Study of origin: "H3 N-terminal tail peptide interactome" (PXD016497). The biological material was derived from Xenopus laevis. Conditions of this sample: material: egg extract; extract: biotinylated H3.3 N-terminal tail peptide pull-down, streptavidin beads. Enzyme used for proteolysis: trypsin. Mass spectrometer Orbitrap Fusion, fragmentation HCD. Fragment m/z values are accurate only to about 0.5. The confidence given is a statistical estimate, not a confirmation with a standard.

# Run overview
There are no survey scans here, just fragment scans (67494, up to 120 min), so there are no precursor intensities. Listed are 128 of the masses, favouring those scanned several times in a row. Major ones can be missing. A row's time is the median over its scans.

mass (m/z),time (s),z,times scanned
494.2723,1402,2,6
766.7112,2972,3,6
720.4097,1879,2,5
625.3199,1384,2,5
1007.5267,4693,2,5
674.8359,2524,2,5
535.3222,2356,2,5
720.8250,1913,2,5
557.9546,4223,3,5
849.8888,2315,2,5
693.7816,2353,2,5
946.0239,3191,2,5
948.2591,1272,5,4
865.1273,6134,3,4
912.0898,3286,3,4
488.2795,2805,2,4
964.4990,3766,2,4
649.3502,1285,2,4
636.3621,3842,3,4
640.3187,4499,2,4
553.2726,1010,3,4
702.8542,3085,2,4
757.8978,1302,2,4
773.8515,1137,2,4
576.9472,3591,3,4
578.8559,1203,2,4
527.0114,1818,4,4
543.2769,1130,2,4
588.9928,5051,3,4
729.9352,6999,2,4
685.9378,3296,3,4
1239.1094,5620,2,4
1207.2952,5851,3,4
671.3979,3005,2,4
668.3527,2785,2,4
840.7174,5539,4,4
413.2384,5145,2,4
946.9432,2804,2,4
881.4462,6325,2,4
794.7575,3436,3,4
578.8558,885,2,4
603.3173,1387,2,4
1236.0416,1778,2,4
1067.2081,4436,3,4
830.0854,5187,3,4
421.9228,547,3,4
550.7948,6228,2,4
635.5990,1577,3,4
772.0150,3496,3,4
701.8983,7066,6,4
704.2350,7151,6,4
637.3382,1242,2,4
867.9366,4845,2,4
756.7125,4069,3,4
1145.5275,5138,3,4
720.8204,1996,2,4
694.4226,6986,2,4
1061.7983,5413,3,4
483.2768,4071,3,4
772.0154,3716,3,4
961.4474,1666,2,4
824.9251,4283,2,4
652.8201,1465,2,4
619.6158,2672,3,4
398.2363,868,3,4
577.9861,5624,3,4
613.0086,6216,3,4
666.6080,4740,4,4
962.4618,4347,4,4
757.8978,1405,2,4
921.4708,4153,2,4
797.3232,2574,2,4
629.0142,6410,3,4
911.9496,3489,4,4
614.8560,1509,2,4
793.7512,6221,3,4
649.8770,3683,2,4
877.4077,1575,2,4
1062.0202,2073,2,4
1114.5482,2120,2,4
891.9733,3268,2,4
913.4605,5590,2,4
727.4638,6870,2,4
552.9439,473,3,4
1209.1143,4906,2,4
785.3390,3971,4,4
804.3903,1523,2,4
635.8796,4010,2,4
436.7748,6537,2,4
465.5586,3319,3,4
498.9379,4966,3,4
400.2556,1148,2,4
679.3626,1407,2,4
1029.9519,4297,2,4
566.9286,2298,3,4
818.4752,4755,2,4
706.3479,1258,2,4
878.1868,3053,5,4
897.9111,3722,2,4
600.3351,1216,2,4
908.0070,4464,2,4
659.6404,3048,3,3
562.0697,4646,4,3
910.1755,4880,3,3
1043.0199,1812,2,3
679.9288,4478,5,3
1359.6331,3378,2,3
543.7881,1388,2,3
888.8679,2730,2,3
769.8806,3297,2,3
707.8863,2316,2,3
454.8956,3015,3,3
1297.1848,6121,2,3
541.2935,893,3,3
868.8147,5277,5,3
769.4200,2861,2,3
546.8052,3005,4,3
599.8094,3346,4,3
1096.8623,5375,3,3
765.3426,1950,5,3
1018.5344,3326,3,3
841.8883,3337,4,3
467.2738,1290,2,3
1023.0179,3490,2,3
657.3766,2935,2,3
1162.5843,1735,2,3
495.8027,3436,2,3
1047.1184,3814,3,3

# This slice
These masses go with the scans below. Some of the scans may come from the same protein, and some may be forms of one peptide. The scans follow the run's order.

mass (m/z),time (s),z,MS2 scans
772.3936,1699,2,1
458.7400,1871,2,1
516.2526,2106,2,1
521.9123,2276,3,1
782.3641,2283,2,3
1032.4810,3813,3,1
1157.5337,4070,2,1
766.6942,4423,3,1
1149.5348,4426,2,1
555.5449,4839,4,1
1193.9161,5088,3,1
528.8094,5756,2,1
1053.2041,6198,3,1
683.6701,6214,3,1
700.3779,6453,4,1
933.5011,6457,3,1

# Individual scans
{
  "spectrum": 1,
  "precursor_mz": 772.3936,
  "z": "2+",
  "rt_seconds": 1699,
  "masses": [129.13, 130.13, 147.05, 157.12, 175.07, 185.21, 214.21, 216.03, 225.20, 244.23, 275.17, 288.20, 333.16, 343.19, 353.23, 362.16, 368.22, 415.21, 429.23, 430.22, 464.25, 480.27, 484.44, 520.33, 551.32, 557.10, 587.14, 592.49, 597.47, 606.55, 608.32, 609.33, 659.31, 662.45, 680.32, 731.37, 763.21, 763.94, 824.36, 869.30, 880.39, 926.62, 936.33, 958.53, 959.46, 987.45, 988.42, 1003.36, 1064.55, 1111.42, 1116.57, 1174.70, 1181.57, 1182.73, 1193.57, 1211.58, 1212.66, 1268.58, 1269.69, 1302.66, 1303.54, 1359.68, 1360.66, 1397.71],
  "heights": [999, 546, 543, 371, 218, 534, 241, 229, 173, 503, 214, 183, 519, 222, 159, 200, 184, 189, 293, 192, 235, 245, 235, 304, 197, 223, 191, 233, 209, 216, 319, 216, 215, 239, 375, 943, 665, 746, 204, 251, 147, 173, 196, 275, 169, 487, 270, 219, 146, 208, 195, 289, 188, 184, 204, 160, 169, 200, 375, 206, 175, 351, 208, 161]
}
Possible identities:
1. IAEDKYTDKFWK (99%)
Identified fragments:
129.13: y1-H2O
763.21: prec-H2O++
147.05: y1
185.21: b2
333.16: y2
987.45: y7
680.32: y10++
157.12: a2
1359.68: y10
608.32: y4
429.23: b4
988.42: y7 iso1
480.27: y3
1360.66: y10 iso1
1193.57: b10-H2O
824.36: y6
936.33: b8
1397.71: b11
1211.58: b10
1064.55: b9

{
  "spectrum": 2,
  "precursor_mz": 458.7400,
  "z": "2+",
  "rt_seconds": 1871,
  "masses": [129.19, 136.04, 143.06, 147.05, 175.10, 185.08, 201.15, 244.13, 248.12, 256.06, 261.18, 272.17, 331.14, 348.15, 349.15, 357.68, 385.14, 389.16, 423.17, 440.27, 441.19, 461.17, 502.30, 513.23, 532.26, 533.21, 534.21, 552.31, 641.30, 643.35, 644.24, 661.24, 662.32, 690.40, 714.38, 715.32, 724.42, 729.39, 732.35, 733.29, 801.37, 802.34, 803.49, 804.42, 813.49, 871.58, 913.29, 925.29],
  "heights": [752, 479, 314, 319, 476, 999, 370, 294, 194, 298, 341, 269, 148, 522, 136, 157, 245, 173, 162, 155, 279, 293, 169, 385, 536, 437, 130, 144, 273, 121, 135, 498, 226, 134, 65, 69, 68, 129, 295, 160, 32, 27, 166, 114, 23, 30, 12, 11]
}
Possible identities:
1. (+42.01)-AAAEALSNK (99%)
Identified fragments:
185.08: b2
532.26: y5
348.15: y3
661.24: y6
261.18: y2
147.05: y1
256.06: b3
732.35: y7
244.13: y2-NH3
461.17: y4
385.14: b4
662.32: y6 iso1
803.49: y8
733.29: y7 iso1
357.68: y7-H2O++
331.14: y3-NH3 or y6++
644.24: y6-NH3
643.35: y6-H2O
715.32: y7-NH3
714.38: y7-H2O

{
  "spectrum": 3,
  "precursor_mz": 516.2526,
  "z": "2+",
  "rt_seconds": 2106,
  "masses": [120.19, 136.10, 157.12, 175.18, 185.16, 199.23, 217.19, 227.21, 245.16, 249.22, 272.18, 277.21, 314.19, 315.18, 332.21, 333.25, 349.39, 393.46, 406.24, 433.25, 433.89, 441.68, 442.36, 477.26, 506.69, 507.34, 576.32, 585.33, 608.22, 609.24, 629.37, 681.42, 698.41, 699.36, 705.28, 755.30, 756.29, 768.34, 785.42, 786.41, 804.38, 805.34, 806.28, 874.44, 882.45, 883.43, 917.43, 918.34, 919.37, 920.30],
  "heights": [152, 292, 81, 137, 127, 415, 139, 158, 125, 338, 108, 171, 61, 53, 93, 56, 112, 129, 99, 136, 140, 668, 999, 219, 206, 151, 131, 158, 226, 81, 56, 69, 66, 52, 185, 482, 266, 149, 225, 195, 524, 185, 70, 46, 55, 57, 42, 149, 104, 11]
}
Possible identities:
1. IYFMAGSSR (99%)
Identified fragments:
755.30: y7
249.22: a2
136.10: immonium Y
756.29: y7 iso1
608.22: y6
477.26: y5
277.21: b2
120.19: immonium F
507.34: prec-H2O++
918.34: y8
175.18: y1
245.16: y2-NH3
349.39: y3
919.37: y8 iso1
406.24: y4 or b3-H2O
332.21: y3-NH3
609.24: y6 iso1
157.12: y1-H2O

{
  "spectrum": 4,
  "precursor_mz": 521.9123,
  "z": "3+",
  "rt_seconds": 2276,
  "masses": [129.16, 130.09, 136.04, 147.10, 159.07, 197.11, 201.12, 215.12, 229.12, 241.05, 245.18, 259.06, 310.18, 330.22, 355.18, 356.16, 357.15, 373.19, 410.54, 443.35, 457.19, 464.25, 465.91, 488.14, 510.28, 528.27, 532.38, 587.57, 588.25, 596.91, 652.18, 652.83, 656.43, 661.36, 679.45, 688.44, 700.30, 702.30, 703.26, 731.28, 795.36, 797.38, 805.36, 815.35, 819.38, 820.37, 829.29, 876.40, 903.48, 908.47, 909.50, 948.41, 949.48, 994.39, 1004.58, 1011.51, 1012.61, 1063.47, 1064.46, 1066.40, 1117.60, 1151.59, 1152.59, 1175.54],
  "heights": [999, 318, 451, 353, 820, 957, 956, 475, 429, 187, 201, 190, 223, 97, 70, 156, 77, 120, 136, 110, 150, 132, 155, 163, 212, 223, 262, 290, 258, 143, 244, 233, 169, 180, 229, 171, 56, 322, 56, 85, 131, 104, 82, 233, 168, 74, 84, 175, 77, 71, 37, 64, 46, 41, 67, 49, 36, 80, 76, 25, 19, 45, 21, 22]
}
Possible identities:
1. EIEEDEYKAFYK (99%)
Identified fragments:
129.16: y1-H2O
215.12: a2
136.04: immonium Y
229.12: y3++
147.10: y1
532.38: y8++
528.27: y4
310.18: y2
661.36: y10++
656.43: y5
819.38: y6
465.91: y7-H2O++
457.19: y3
596.91: y9++
410.54: y6++
373.19: b6++
1063.47: y8
820.37: y6 iso1
908.47: b7
948.41: y7
700.30: b11-H2O++
949.48: y7 iso1
909.50: b7 iso1
1175.54: y9-NH3

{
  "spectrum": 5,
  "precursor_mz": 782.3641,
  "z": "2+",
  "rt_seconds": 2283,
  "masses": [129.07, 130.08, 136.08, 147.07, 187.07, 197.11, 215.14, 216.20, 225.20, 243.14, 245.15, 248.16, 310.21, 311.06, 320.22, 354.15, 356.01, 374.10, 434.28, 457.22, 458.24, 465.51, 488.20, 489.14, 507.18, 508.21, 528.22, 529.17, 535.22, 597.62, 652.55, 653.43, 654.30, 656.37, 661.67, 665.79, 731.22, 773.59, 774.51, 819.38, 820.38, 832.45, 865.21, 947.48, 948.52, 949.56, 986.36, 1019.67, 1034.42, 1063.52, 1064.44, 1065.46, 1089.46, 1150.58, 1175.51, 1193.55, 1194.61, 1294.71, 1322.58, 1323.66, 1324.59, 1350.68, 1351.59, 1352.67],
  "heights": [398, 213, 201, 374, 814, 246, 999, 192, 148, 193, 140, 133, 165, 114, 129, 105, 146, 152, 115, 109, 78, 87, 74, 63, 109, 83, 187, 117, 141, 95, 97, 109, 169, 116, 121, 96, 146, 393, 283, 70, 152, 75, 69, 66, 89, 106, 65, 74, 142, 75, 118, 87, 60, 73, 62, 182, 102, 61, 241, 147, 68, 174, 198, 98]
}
Same neutral mass as scan 4, in a different charge state and at about the same time. Shared peaks include scan 4's y1, y2, y3, y4, y5, y6, y7 and y8.
Possible identities:
1. EIEEDEYKAFYK (99%)
Identified fragments:
215.14: a2
129.07: y1-H2O
773.59: prec-H2O++
147.07: y1
136.08: immonium Y
243.14: b2
528.22: y4
310.21: y2
225.20: b2-H2O
656.37: y5
457.22: y3
354.15: b3-H2O
948.52: y7
1063.52: y8
819.38: y6
1175.51: y9-NH3
1089.46: b9-H2O

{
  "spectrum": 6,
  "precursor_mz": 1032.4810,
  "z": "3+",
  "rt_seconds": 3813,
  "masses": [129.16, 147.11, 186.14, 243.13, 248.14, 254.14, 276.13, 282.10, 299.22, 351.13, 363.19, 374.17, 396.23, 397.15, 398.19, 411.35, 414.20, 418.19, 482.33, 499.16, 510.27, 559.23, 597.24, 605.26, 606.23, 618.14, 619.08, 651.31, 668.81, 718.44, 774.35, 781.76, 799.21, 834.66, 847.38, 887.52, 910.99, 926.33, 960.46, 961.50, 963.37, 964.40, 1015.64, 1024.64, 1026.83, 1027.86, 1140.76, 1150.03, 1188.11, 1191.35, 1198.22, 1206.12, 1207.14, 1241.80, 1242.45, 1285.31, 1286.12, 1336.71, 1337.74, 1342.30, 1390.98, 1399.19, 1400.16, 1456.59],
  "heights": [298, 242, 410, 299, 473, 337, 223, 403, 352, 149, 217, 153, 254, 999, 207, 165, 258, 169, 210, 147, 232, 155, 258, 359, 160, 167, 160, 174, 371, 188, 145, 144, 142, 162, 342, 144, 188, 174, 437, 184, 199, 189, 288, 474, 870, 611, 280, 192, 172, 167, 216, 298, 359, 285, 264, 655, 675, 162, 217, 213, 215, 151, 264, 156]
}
Possible identities:
1. QGIDLSANQDEESDQETFQLEINKDTK (99%)
Identified fragments:
397.15: b4-NH3
1026.83: prec-H2O+++
1285.31: y22++
248.14: y2
960.46: y8
186.14: b2
282.10: b3-NH3
668.81: y11++
605.26: y5
299.22: b3
847.38: y7
1206.12: y20++
129.16: y1-H2O
1241.80: y21++
414.20: b4
597.24: b6-NH3
396.23: b4-H2O
147.11: y1
510.27: b5-NH3
363.19: y3
398.19: b4-NH3 iso1
963.37: y16++
718.44: y6
961.50: y8 iso1
1336.71: y11
606.23: y5 iso1
1399.19: y24++
799.21: b8

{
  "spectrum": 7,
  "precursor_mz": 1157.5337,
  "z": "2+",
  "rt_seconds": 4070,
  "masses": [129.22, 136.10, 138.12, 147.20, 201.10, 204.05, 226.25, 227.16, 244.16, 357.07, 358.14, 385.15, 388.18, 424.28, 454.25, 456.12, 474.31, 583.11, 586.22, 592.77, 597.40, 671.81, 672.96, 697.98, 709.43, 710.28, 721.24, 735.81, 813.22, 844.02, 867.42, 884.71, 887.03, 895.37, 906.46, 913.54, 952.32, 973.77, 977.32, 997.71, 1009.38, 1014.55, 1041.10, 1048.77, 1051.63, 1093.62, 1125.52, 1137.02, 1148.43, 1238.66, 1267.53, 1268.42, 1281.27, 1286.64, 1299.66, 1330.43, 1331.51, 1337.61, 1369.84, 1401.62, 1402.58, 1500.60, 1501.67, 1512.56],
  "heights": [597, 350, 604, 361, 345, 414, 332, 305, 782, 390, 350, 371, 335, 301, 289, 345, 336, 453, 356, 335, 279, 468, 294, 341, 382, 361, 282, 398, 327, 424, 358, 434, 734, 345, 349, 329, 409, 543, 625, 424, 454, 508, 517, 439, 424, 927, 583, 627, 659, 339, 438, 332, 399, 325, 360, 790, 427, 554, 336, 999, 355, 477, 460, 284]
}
Possible identities:
1. LTQSPCALVASQYGWSGNM(+15.99)ER (90%)
Identified fragments:
1401.62: y12
1330.43: y11
1148.43: prec-H2O++
1500.60: y13
1501.67: y13 iso1
1331.51: y11 iso1
952.32: y8
709.43: y6
1402.58: y12 iso1
136.10: immonium Y
895.37: y7
913.54: b9

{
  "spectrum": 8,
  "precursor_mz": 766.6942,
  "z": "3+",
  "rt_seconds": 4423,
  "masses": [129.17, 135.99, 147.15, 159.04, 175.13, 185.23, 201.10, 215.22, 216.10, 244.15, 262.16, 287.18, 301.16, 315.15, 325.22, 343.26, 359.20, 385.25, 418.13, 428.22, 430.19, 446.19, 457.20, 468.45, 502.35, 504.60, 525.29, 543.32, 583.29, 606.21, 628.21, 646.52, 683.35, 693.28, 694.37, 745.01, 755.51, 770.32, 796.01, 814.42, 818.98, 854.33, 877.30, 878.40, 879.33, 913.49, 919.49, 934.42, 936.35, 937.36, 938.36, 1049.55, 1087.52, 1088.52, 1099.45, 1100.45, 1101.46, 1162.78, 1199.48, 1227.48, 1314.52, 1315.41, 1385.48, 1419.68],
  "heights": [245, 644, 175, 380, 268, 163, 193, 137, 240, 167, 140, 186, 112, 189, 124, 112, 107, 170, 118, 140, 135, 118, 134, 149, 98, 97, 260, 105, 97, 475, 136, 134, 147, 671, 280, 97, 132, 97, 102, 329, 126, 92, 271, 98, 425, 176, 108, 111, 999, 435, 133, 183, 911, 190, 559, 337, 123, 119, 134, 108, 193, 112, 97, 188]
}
Compared with scan 7, the neutral mass is about 15.99 Da lighter. The peaks in common include that scan's b9. Shifted by that mass: scan 7's y6 to 693.28, y7 to 879.33, y8 to 936.35, y11 to 1314.52, y12 to 1385.48.
Possible identities:
1. LTQSPCALVASQYGWSGNMER (99%)
Identified fragments:
936.35: y8
693.28: y6
135.99: immonium Y
1099.45: y9
606.21: y5
937.36: y8 iso1
879.33: y7
159.04: immonium W
1100.45: y9 iso1
814.42: b8
694.37: y6 iso1
175.13: y1
1314.52: y11
315.15: a3
1419.68: b14
913.49: b9
683.35: b7-H2O
215.22: b2
430.19: b4
1199.48: b12
325.22: b3-H2O
418.13: y3-NH3
1315.41: y11 iso1
343.26: b3
1227.48: y10
1385.48: y12

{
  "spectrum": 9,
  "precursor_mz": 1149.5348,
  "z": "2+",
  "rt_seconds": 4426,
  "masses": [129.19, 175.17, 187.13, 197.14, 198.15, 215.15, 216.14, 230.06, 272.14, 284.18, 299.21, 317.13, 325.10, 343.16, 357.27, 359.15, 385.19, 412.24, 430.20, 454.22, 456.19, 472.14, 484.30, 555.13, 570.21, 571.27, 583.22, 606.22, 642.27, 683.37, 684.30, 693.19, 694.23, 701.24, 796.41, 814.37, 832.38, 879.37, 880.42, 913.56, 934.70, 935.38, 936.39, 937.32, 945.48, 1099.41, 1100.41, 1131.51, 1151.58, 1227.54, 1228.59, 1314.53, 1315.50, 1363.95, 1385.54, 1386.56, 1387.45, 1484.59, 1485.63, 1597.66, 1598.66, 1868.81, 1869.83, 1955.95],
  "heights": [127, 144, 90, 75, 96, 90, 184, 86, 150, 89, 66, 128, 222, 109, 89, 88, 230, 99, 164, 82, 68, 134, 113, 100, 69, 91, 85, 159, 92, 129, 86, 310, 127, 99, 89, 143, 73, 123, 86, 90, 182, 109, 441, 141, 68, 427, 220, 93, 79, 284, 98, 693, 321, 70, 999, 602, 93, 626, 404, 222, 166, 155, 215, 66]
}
Same neutral mass as scan 8, in a different charge state and at about the same time. Shared peaks include that scan's y5, y6, y7, y8, y9, y10, y11 and y12.
Possible identities:
1. LTQSPCALVASQYGWSGNMER (99%)
Identified fragments:
1385.54: y12
1314.53: y11
1484.59: y13
1386.56: y12 iso1
936.39: y8
1099.41: y9
1485.63: y13 iso1
1315.50: y11 iso1
693.19: y6
1227.54: y10
1597.66: y14
325.10: b3-H2O
1100.41: y9 iso1
1869.83: y17 iso1
1598.66: y14 iso1
430.20: b4
606.22: y5
1868.81: y17
175.17: y1
814.37: b8
937.32: y8 iso1
683.37: b7-H2O
694.23: y6 iso1
879.37: y7
343.16: b3
935.38: y17++
701.24: b7
412.24: b4-H2O
1228.59: y10 iso1
187.13: a2
215.15: b2
913.56: b9
796.41: b8-H2O
880.42: y7 iso1
197.14: b2-H2O
1955.95: y18

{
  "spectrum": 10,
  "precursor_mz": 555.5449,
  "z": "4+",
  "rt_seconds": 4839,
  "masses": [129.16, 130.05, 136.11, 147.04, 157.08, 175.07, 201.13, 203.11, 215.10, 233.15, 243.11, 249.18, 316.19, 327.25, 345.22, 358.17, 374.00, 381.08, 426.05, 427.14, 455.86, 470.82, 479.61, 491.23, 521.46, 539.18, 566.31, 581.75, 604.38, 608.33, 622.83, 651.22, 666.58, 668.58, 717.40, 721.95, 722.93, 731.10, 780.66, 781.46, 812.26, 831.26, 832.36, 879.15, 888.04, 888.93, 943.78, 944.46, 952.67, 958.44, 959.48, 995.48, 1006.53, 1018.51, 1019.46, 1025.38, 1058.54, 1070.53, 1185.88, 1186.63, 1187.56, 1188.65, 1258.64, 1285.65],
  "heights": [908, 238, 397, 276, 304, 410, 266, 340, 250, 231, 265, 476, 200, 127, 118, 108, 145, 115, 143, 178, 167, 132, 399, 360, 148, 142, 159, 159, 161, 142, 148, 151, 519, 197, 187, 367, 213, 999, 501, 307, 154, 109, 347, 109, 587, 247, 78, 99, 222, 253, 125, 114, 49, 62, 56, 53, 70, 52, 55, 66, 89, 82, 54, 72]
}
Possible identities:
1. SDLESQVESLREELICLKK (99%)
Identified fragments:
731.10: y12++
129.16: y1-H2O
888.04: y15++
666.58: y11++
780.66: y13++
175.07: a2
491.23: y4
203.11: b2
147.04: y1
958.44: y8-NH3 or b9-NH3
952.67: y16++
316.19: b3
717.40: y6
427.14: b4-H2O
604.38: y5
566.31: y9++
622.83: y10++ or b11++
879.15: y15-H2O++
1070.53: b10-H2O

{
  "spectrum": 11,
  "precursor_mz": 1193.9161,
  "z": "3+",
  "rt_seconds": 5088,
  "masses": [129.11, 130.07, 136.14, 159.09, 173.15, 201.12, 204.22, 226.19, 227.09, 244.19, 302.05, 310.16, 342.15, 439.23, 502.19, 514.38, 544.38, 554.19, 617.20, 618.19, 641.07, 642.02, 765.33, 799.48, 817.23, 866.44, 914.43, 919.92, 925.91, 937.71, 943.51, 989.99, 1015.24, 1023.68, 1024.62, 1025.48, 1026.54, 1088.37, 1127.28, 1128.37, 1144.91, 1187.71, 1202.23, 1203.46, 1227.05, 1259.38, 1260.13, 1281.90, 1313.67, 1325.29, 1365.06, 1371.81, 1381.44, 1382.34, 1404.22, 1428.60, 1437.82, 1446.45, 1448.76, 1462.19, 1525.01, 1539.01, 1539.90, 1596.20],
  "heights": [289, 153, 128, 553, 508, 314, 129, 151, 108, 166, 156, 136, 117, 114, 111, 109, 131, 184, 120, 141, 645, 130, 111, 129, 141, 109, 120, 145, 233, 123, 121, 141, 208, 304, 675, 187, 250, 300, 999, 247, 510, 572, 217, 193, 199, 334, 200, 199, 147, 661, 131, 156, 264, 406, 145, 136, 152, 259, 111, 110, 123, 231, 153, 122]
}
Possible identities:
1. TVWDWELMNDIKPIWQ(+0.98)RPSKEIEEDEYK at M+1 (40%)
2. TVWDWELMN(+0.98)DIKPIWQRPSKEIEEDEYK at M+1 (25%)
3. TVWDWELMNDIKPIWQRPSKEIEEDEYK at M+2 (20%)
Identified fragments (best match):
1127.28: y26+++
1024.62: y16++
1325.29: y21++
1187.71: prec-H2O+++
159.09: immonium W
1144.91: y18++ or b27+++
173.15: a2
1259.38: y20++
201.12: b2
1088.37: y17++
129.11: y1-H2O
1446.45: y23++
1026.54: y24+++
554.19: y4
919.92: y14++
817.23: b6
310.16: y2
136.14: immonium Y
342.15: y5++
439.23: y3
502.19: b4
1448.76: b23++

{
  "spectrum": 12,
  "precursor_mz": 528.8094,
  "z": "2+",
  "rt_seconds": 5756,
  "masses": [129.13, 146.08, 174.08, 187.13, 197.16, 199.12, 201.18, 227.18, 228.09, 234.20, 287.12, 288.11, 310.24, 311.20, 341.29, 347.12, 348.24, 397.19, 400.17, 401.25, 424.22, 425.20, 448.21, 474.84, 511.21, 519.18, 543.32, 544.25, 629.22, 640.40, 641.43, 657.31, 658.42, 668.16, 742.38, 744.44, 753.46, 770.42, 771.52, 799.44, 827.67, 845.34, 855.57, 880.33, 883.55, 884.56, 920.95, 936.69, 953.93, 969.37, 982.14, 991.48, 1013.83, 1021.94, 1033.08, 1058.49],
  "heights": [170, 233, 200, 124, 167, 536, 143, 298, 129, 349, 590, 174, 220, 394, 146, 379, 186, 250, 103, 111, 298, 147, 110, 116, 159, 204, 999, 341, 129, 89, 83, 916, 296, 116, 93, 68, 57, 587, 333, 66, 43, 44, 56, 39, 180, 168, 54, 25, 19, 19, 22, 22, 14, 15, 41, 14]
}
Possible identities:
1. (+42.01)-MLLNPVISK (99%)
Identified fragments:
543.32: y5
657.31: y6
287.12: b2
770.42: y7
347.12: y3
234.20: y2
544.25: y5 iso1
771.52: y7 iso1
658.42: y6 iso1
146.08: a1
174.08: b1
883.55: y8
129.13: y1-H2O
400.17: b3
640.40: y6-NH3
753.46: y7-NH3

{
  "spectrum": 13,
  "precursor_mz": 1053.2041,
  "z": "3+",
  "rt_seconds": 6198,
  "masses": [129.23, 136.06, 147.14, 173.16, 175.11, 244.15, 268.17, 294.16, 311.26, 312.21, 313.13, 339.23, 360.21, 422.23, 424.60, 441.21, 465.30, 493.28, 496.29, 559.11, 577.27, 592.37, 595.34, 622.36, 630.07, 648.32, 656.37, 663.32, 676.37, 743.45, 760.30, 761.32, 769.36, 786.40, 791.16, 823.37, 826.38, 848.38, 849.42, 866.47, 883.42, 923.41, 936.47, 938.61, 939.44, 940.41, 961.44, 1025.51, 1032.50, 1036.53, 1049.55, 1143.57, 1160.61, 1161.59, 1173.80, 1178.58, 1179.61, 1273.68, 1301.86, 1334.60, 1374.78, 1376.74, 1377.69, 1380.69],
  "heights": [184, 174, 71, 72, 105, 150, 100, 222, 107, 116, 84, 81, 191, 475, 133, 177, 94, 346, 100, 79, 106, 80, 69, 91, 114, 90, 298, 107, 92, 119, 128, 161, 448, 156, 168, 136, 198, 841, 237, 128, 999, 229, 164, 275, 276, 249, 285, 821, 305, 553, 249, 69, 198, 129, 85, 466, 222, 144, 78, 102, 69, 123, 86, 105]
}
Possible identities:
1. KGYEVVFLIEPVDEYCIQALPEFDGKR (99%)
Identified fragments:
883.42: y15-H2O++ or b15-NH3++
848.38: y7
1178.58: b10
1032.50: y9
961.44: y8
1049.55: b9
849.42: y7 iso1
1179.61: b10 iso1
1160.61: y10 or b10-H2O
360.21: y3
136.06: immonium Y
936.47: b8
761.32: y13-H2O++
1273.68: y11
823.37: b7
1376.74: y12
577.27: b5
175.11: y1
676.37: b6
622.36: y5
648.32: a6
1377.69: y12 iso1
559.11: b5-H2O
1143.57: y10-NH3
1374.78: b12
595.34: y15+++

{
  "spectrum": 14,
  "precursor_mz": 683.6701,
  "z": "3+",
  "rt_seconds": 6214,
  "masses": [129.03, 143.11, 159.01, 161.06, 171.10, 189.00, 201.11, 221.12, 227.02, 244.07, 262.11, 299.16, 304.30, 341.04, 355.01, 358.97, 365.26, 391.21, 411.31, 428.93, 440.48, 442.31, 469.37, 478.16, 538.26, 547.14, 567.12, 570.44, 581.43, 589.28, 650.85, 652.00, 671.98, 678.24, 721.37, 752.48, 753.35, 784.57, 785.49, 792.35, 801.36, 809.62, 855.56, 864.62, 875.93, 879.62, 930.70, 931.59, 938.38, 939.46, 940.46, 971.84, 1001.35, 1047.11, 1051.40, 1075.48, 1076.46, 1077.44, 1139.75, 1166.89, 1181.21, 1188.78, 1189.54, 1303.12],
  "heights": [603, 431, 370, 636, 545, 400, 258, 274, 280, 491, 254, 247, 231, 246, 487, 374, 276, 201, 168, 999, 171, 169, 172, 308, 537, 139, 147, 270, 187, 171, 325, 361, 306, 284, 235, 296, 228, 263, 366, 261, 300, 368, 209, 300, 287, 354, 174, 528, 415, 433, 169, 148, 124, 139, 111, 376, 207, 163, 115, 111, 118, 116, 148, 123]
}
Possible identities:
1. STDQNTTLLHFLAEICDK (99%)
Identified fragments:
161.06: a2
129.03: y1-H2O
171.10: b2-H2O
538.26: y9++
938.38: y8
189.00: b2
1075.48: y9
809.62: y14++
478.16: y4
752.48: y13++
678.24: y6
365.26: y3
262.11: y2
1076.46: y9 iso1
930.70: y16++
589.28: y5-H2O

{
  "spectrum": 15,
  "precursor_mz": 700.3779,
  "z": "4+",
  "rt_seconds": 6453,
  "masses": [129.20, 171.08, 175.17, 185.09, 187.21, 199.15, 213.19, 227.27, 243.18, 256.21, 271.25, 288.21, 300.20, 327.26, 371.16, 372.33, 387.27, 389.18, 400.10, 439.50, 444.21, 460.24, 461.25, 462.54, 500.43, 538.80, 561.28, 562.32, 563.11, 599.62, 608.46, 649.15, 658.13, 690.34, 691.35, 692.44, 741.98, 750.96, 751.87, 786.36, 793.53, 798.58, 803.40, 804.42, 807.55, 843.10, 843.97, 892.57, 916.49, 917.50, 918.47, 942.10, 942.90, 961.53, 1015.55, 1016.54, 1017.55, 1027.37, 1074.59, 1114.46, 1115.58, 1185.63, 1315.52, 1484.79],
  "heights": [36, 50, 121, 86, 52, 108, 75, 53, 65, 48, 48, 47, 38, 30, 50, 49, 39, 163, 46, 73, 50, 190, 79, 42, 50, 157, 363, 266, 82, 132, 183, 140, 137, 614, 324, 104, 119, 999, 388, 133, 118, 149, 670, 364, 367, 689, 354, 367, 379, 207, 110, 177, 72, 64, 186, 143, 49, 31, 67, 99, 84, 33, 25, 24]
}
Possible identities:
1. RVKENEDDQTVADLAVVLLETATLR (99%)
Identified fragments:
750.96: b13++
843.10: y16++ or b15++
803.40: y7
690.34: y6
916.49: y8
807.55: b14++
892.57: b16++
804.42: y7 iso1
561.28: y5
691.35: y6 iso1
917.50: y8 iso1
460.24: y4
1015.55: y9
608.46: b10++
942.10: b17++
389.18: y3
538.80: b14+++
1016.54: y9 iso1
658.13: b11++
786.36: y7-NH3
175.17: y1
741.98: b13-H2O++
1114.46: b9
1115.58: b9 iso1
461.25: y4 iso1
371.16: y3-H2O
256.21: b2
288.21: y2
1185.63: y11
1484.79: y14

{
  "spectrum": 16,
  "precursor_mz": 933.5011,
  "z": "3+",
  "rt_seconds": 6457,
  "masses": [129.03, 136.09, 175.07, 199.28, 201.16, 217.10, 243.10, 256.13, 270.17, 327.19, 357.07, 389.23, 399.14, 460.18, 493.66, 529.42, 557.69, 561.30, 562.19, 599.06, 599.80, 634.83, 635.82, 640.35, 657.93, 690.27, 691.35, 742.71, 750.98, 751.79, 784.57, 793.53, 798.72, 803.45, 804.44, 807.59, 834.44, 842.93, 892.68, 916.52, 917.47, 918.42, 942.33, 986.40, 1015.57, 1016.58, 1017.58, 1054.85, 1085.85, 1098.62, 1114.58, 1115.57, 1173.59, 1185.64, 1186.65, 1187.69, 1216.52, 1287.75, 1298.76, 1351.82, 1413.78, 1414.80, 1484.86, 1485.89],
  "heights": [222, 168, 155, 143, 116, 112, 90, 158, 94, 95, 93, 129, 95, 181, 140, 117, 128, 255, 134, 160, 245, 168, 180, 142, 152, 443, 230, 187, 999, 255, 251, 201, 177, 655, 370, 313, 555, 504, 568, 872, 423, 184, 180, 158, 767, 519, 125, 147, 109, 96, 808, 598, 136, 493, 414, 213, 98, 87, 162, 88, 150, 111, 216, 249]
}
The same neutral mass as scan 15, at another charge and at about the same time. The peaks in common include that scan's y4, y5, y6, y7, y8, y9, y11 and y14.
Possible identities:
1. RVKENEDDQTVADLAVVLLETATLR (99%)
Identified fragments:
750.98: b13++
916.52: y8
1114.58: y10
1015.57: y9
803.45: y7
1115.57: y10 iso1
892.68: b16++
1016.58: y9 iso1
842.93: y16++ or b15++
1185.64: y11
690.27: y6
917.47: y8 iso1
1186.65: y11 iso1
804.44: y7 iso1
807.59: b14++
561.30: y5
1485.89: y14 iso1
691.35: y6 iso1
129.03: a1 or b2++
1484.86: y14
460.18: y4
942.33: b17++
1298.76: y12
986.40: b8
256.13: b2
175.07: y1
657.93: b11++
1413.78: y13
493.66: b8++
389.23: y3
557.69: b9++ or y10++
1414.80: y13 iso1
270.17: y2-H2O

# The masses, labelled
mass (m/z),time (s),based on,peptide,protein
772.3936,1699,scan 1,IAEDKYTDKFWK,Endoplasmin (A0A974DD77)
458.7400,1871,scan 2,(+42.01)-AAAEALSNK,Eukaryotic translation initiation factor 4E type 1B (A0A974HRS2)
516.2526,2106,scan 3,IYFMAGSSR,Endoplasmin (A0A974DD77)
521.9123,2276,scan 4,EIEEDEYKAFYK,Endoplasmin (A0A974DD77)
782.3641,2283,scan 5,EIEEDEYKAFYK,Endoplasmin (A0A974DD77)
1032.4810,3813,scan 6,QGIDLSANQDEESDQETFQLEINKDTK,fscn1.L
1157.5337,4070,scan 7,LTQSPCALVASQYGWSGNM(+15.99)ER,Endoplasmin (A0A974DD77)
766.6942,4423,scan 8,LTQSPCALVASQYGWSGNMER,Endoplasmin (A0A974DD77)
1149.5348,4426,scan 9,LTQSPCALVASQYGWSGNMER,Endoplasmin (A0A974DD77)
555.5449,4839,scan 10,SDLESQVESLREELICLKK,-
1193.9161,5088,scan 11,TVWDWELMNDIKPIWQ(+0.98)RPSKEIEEDEYK at M+1 (uncertain),Endoplasmin (A0A974DD77)
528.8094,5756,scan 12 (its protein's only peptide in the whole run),(+42.01)-MLLNPVISK,Acetylserotonin O-methyltransferase-like (A0A974HXL8) (rests on one peptide)
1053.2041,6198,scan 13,KGYEVVFLIEPVDEYCIQALPEFDGKR,Endoplasmin (A0A974DD77)
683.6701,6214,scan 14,STDQNTTLLHFLAEICDK,Protein diaphanous homolog 3 (A0A974DQH9)
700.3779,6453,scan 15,RVKENEDDQTVADLAVVLLETATLR,Endoplasmin (A0A974DD77)
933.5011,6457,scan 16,RVKENEDDQTVADLAVVLLETATLR,Endoplasmin (A0A974DD77)

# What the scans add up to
- Scans 1, 3, 4, 5, 7, 8, 9, 11, 13, 15 and 16: 7 peptides of Endoplasmin (XELAEV_18017384mg, A0A974DD77). These scans cover residues 328-359, 474-485, 537-545, 560-586, 639-659 and 699-723 of its 843 residues.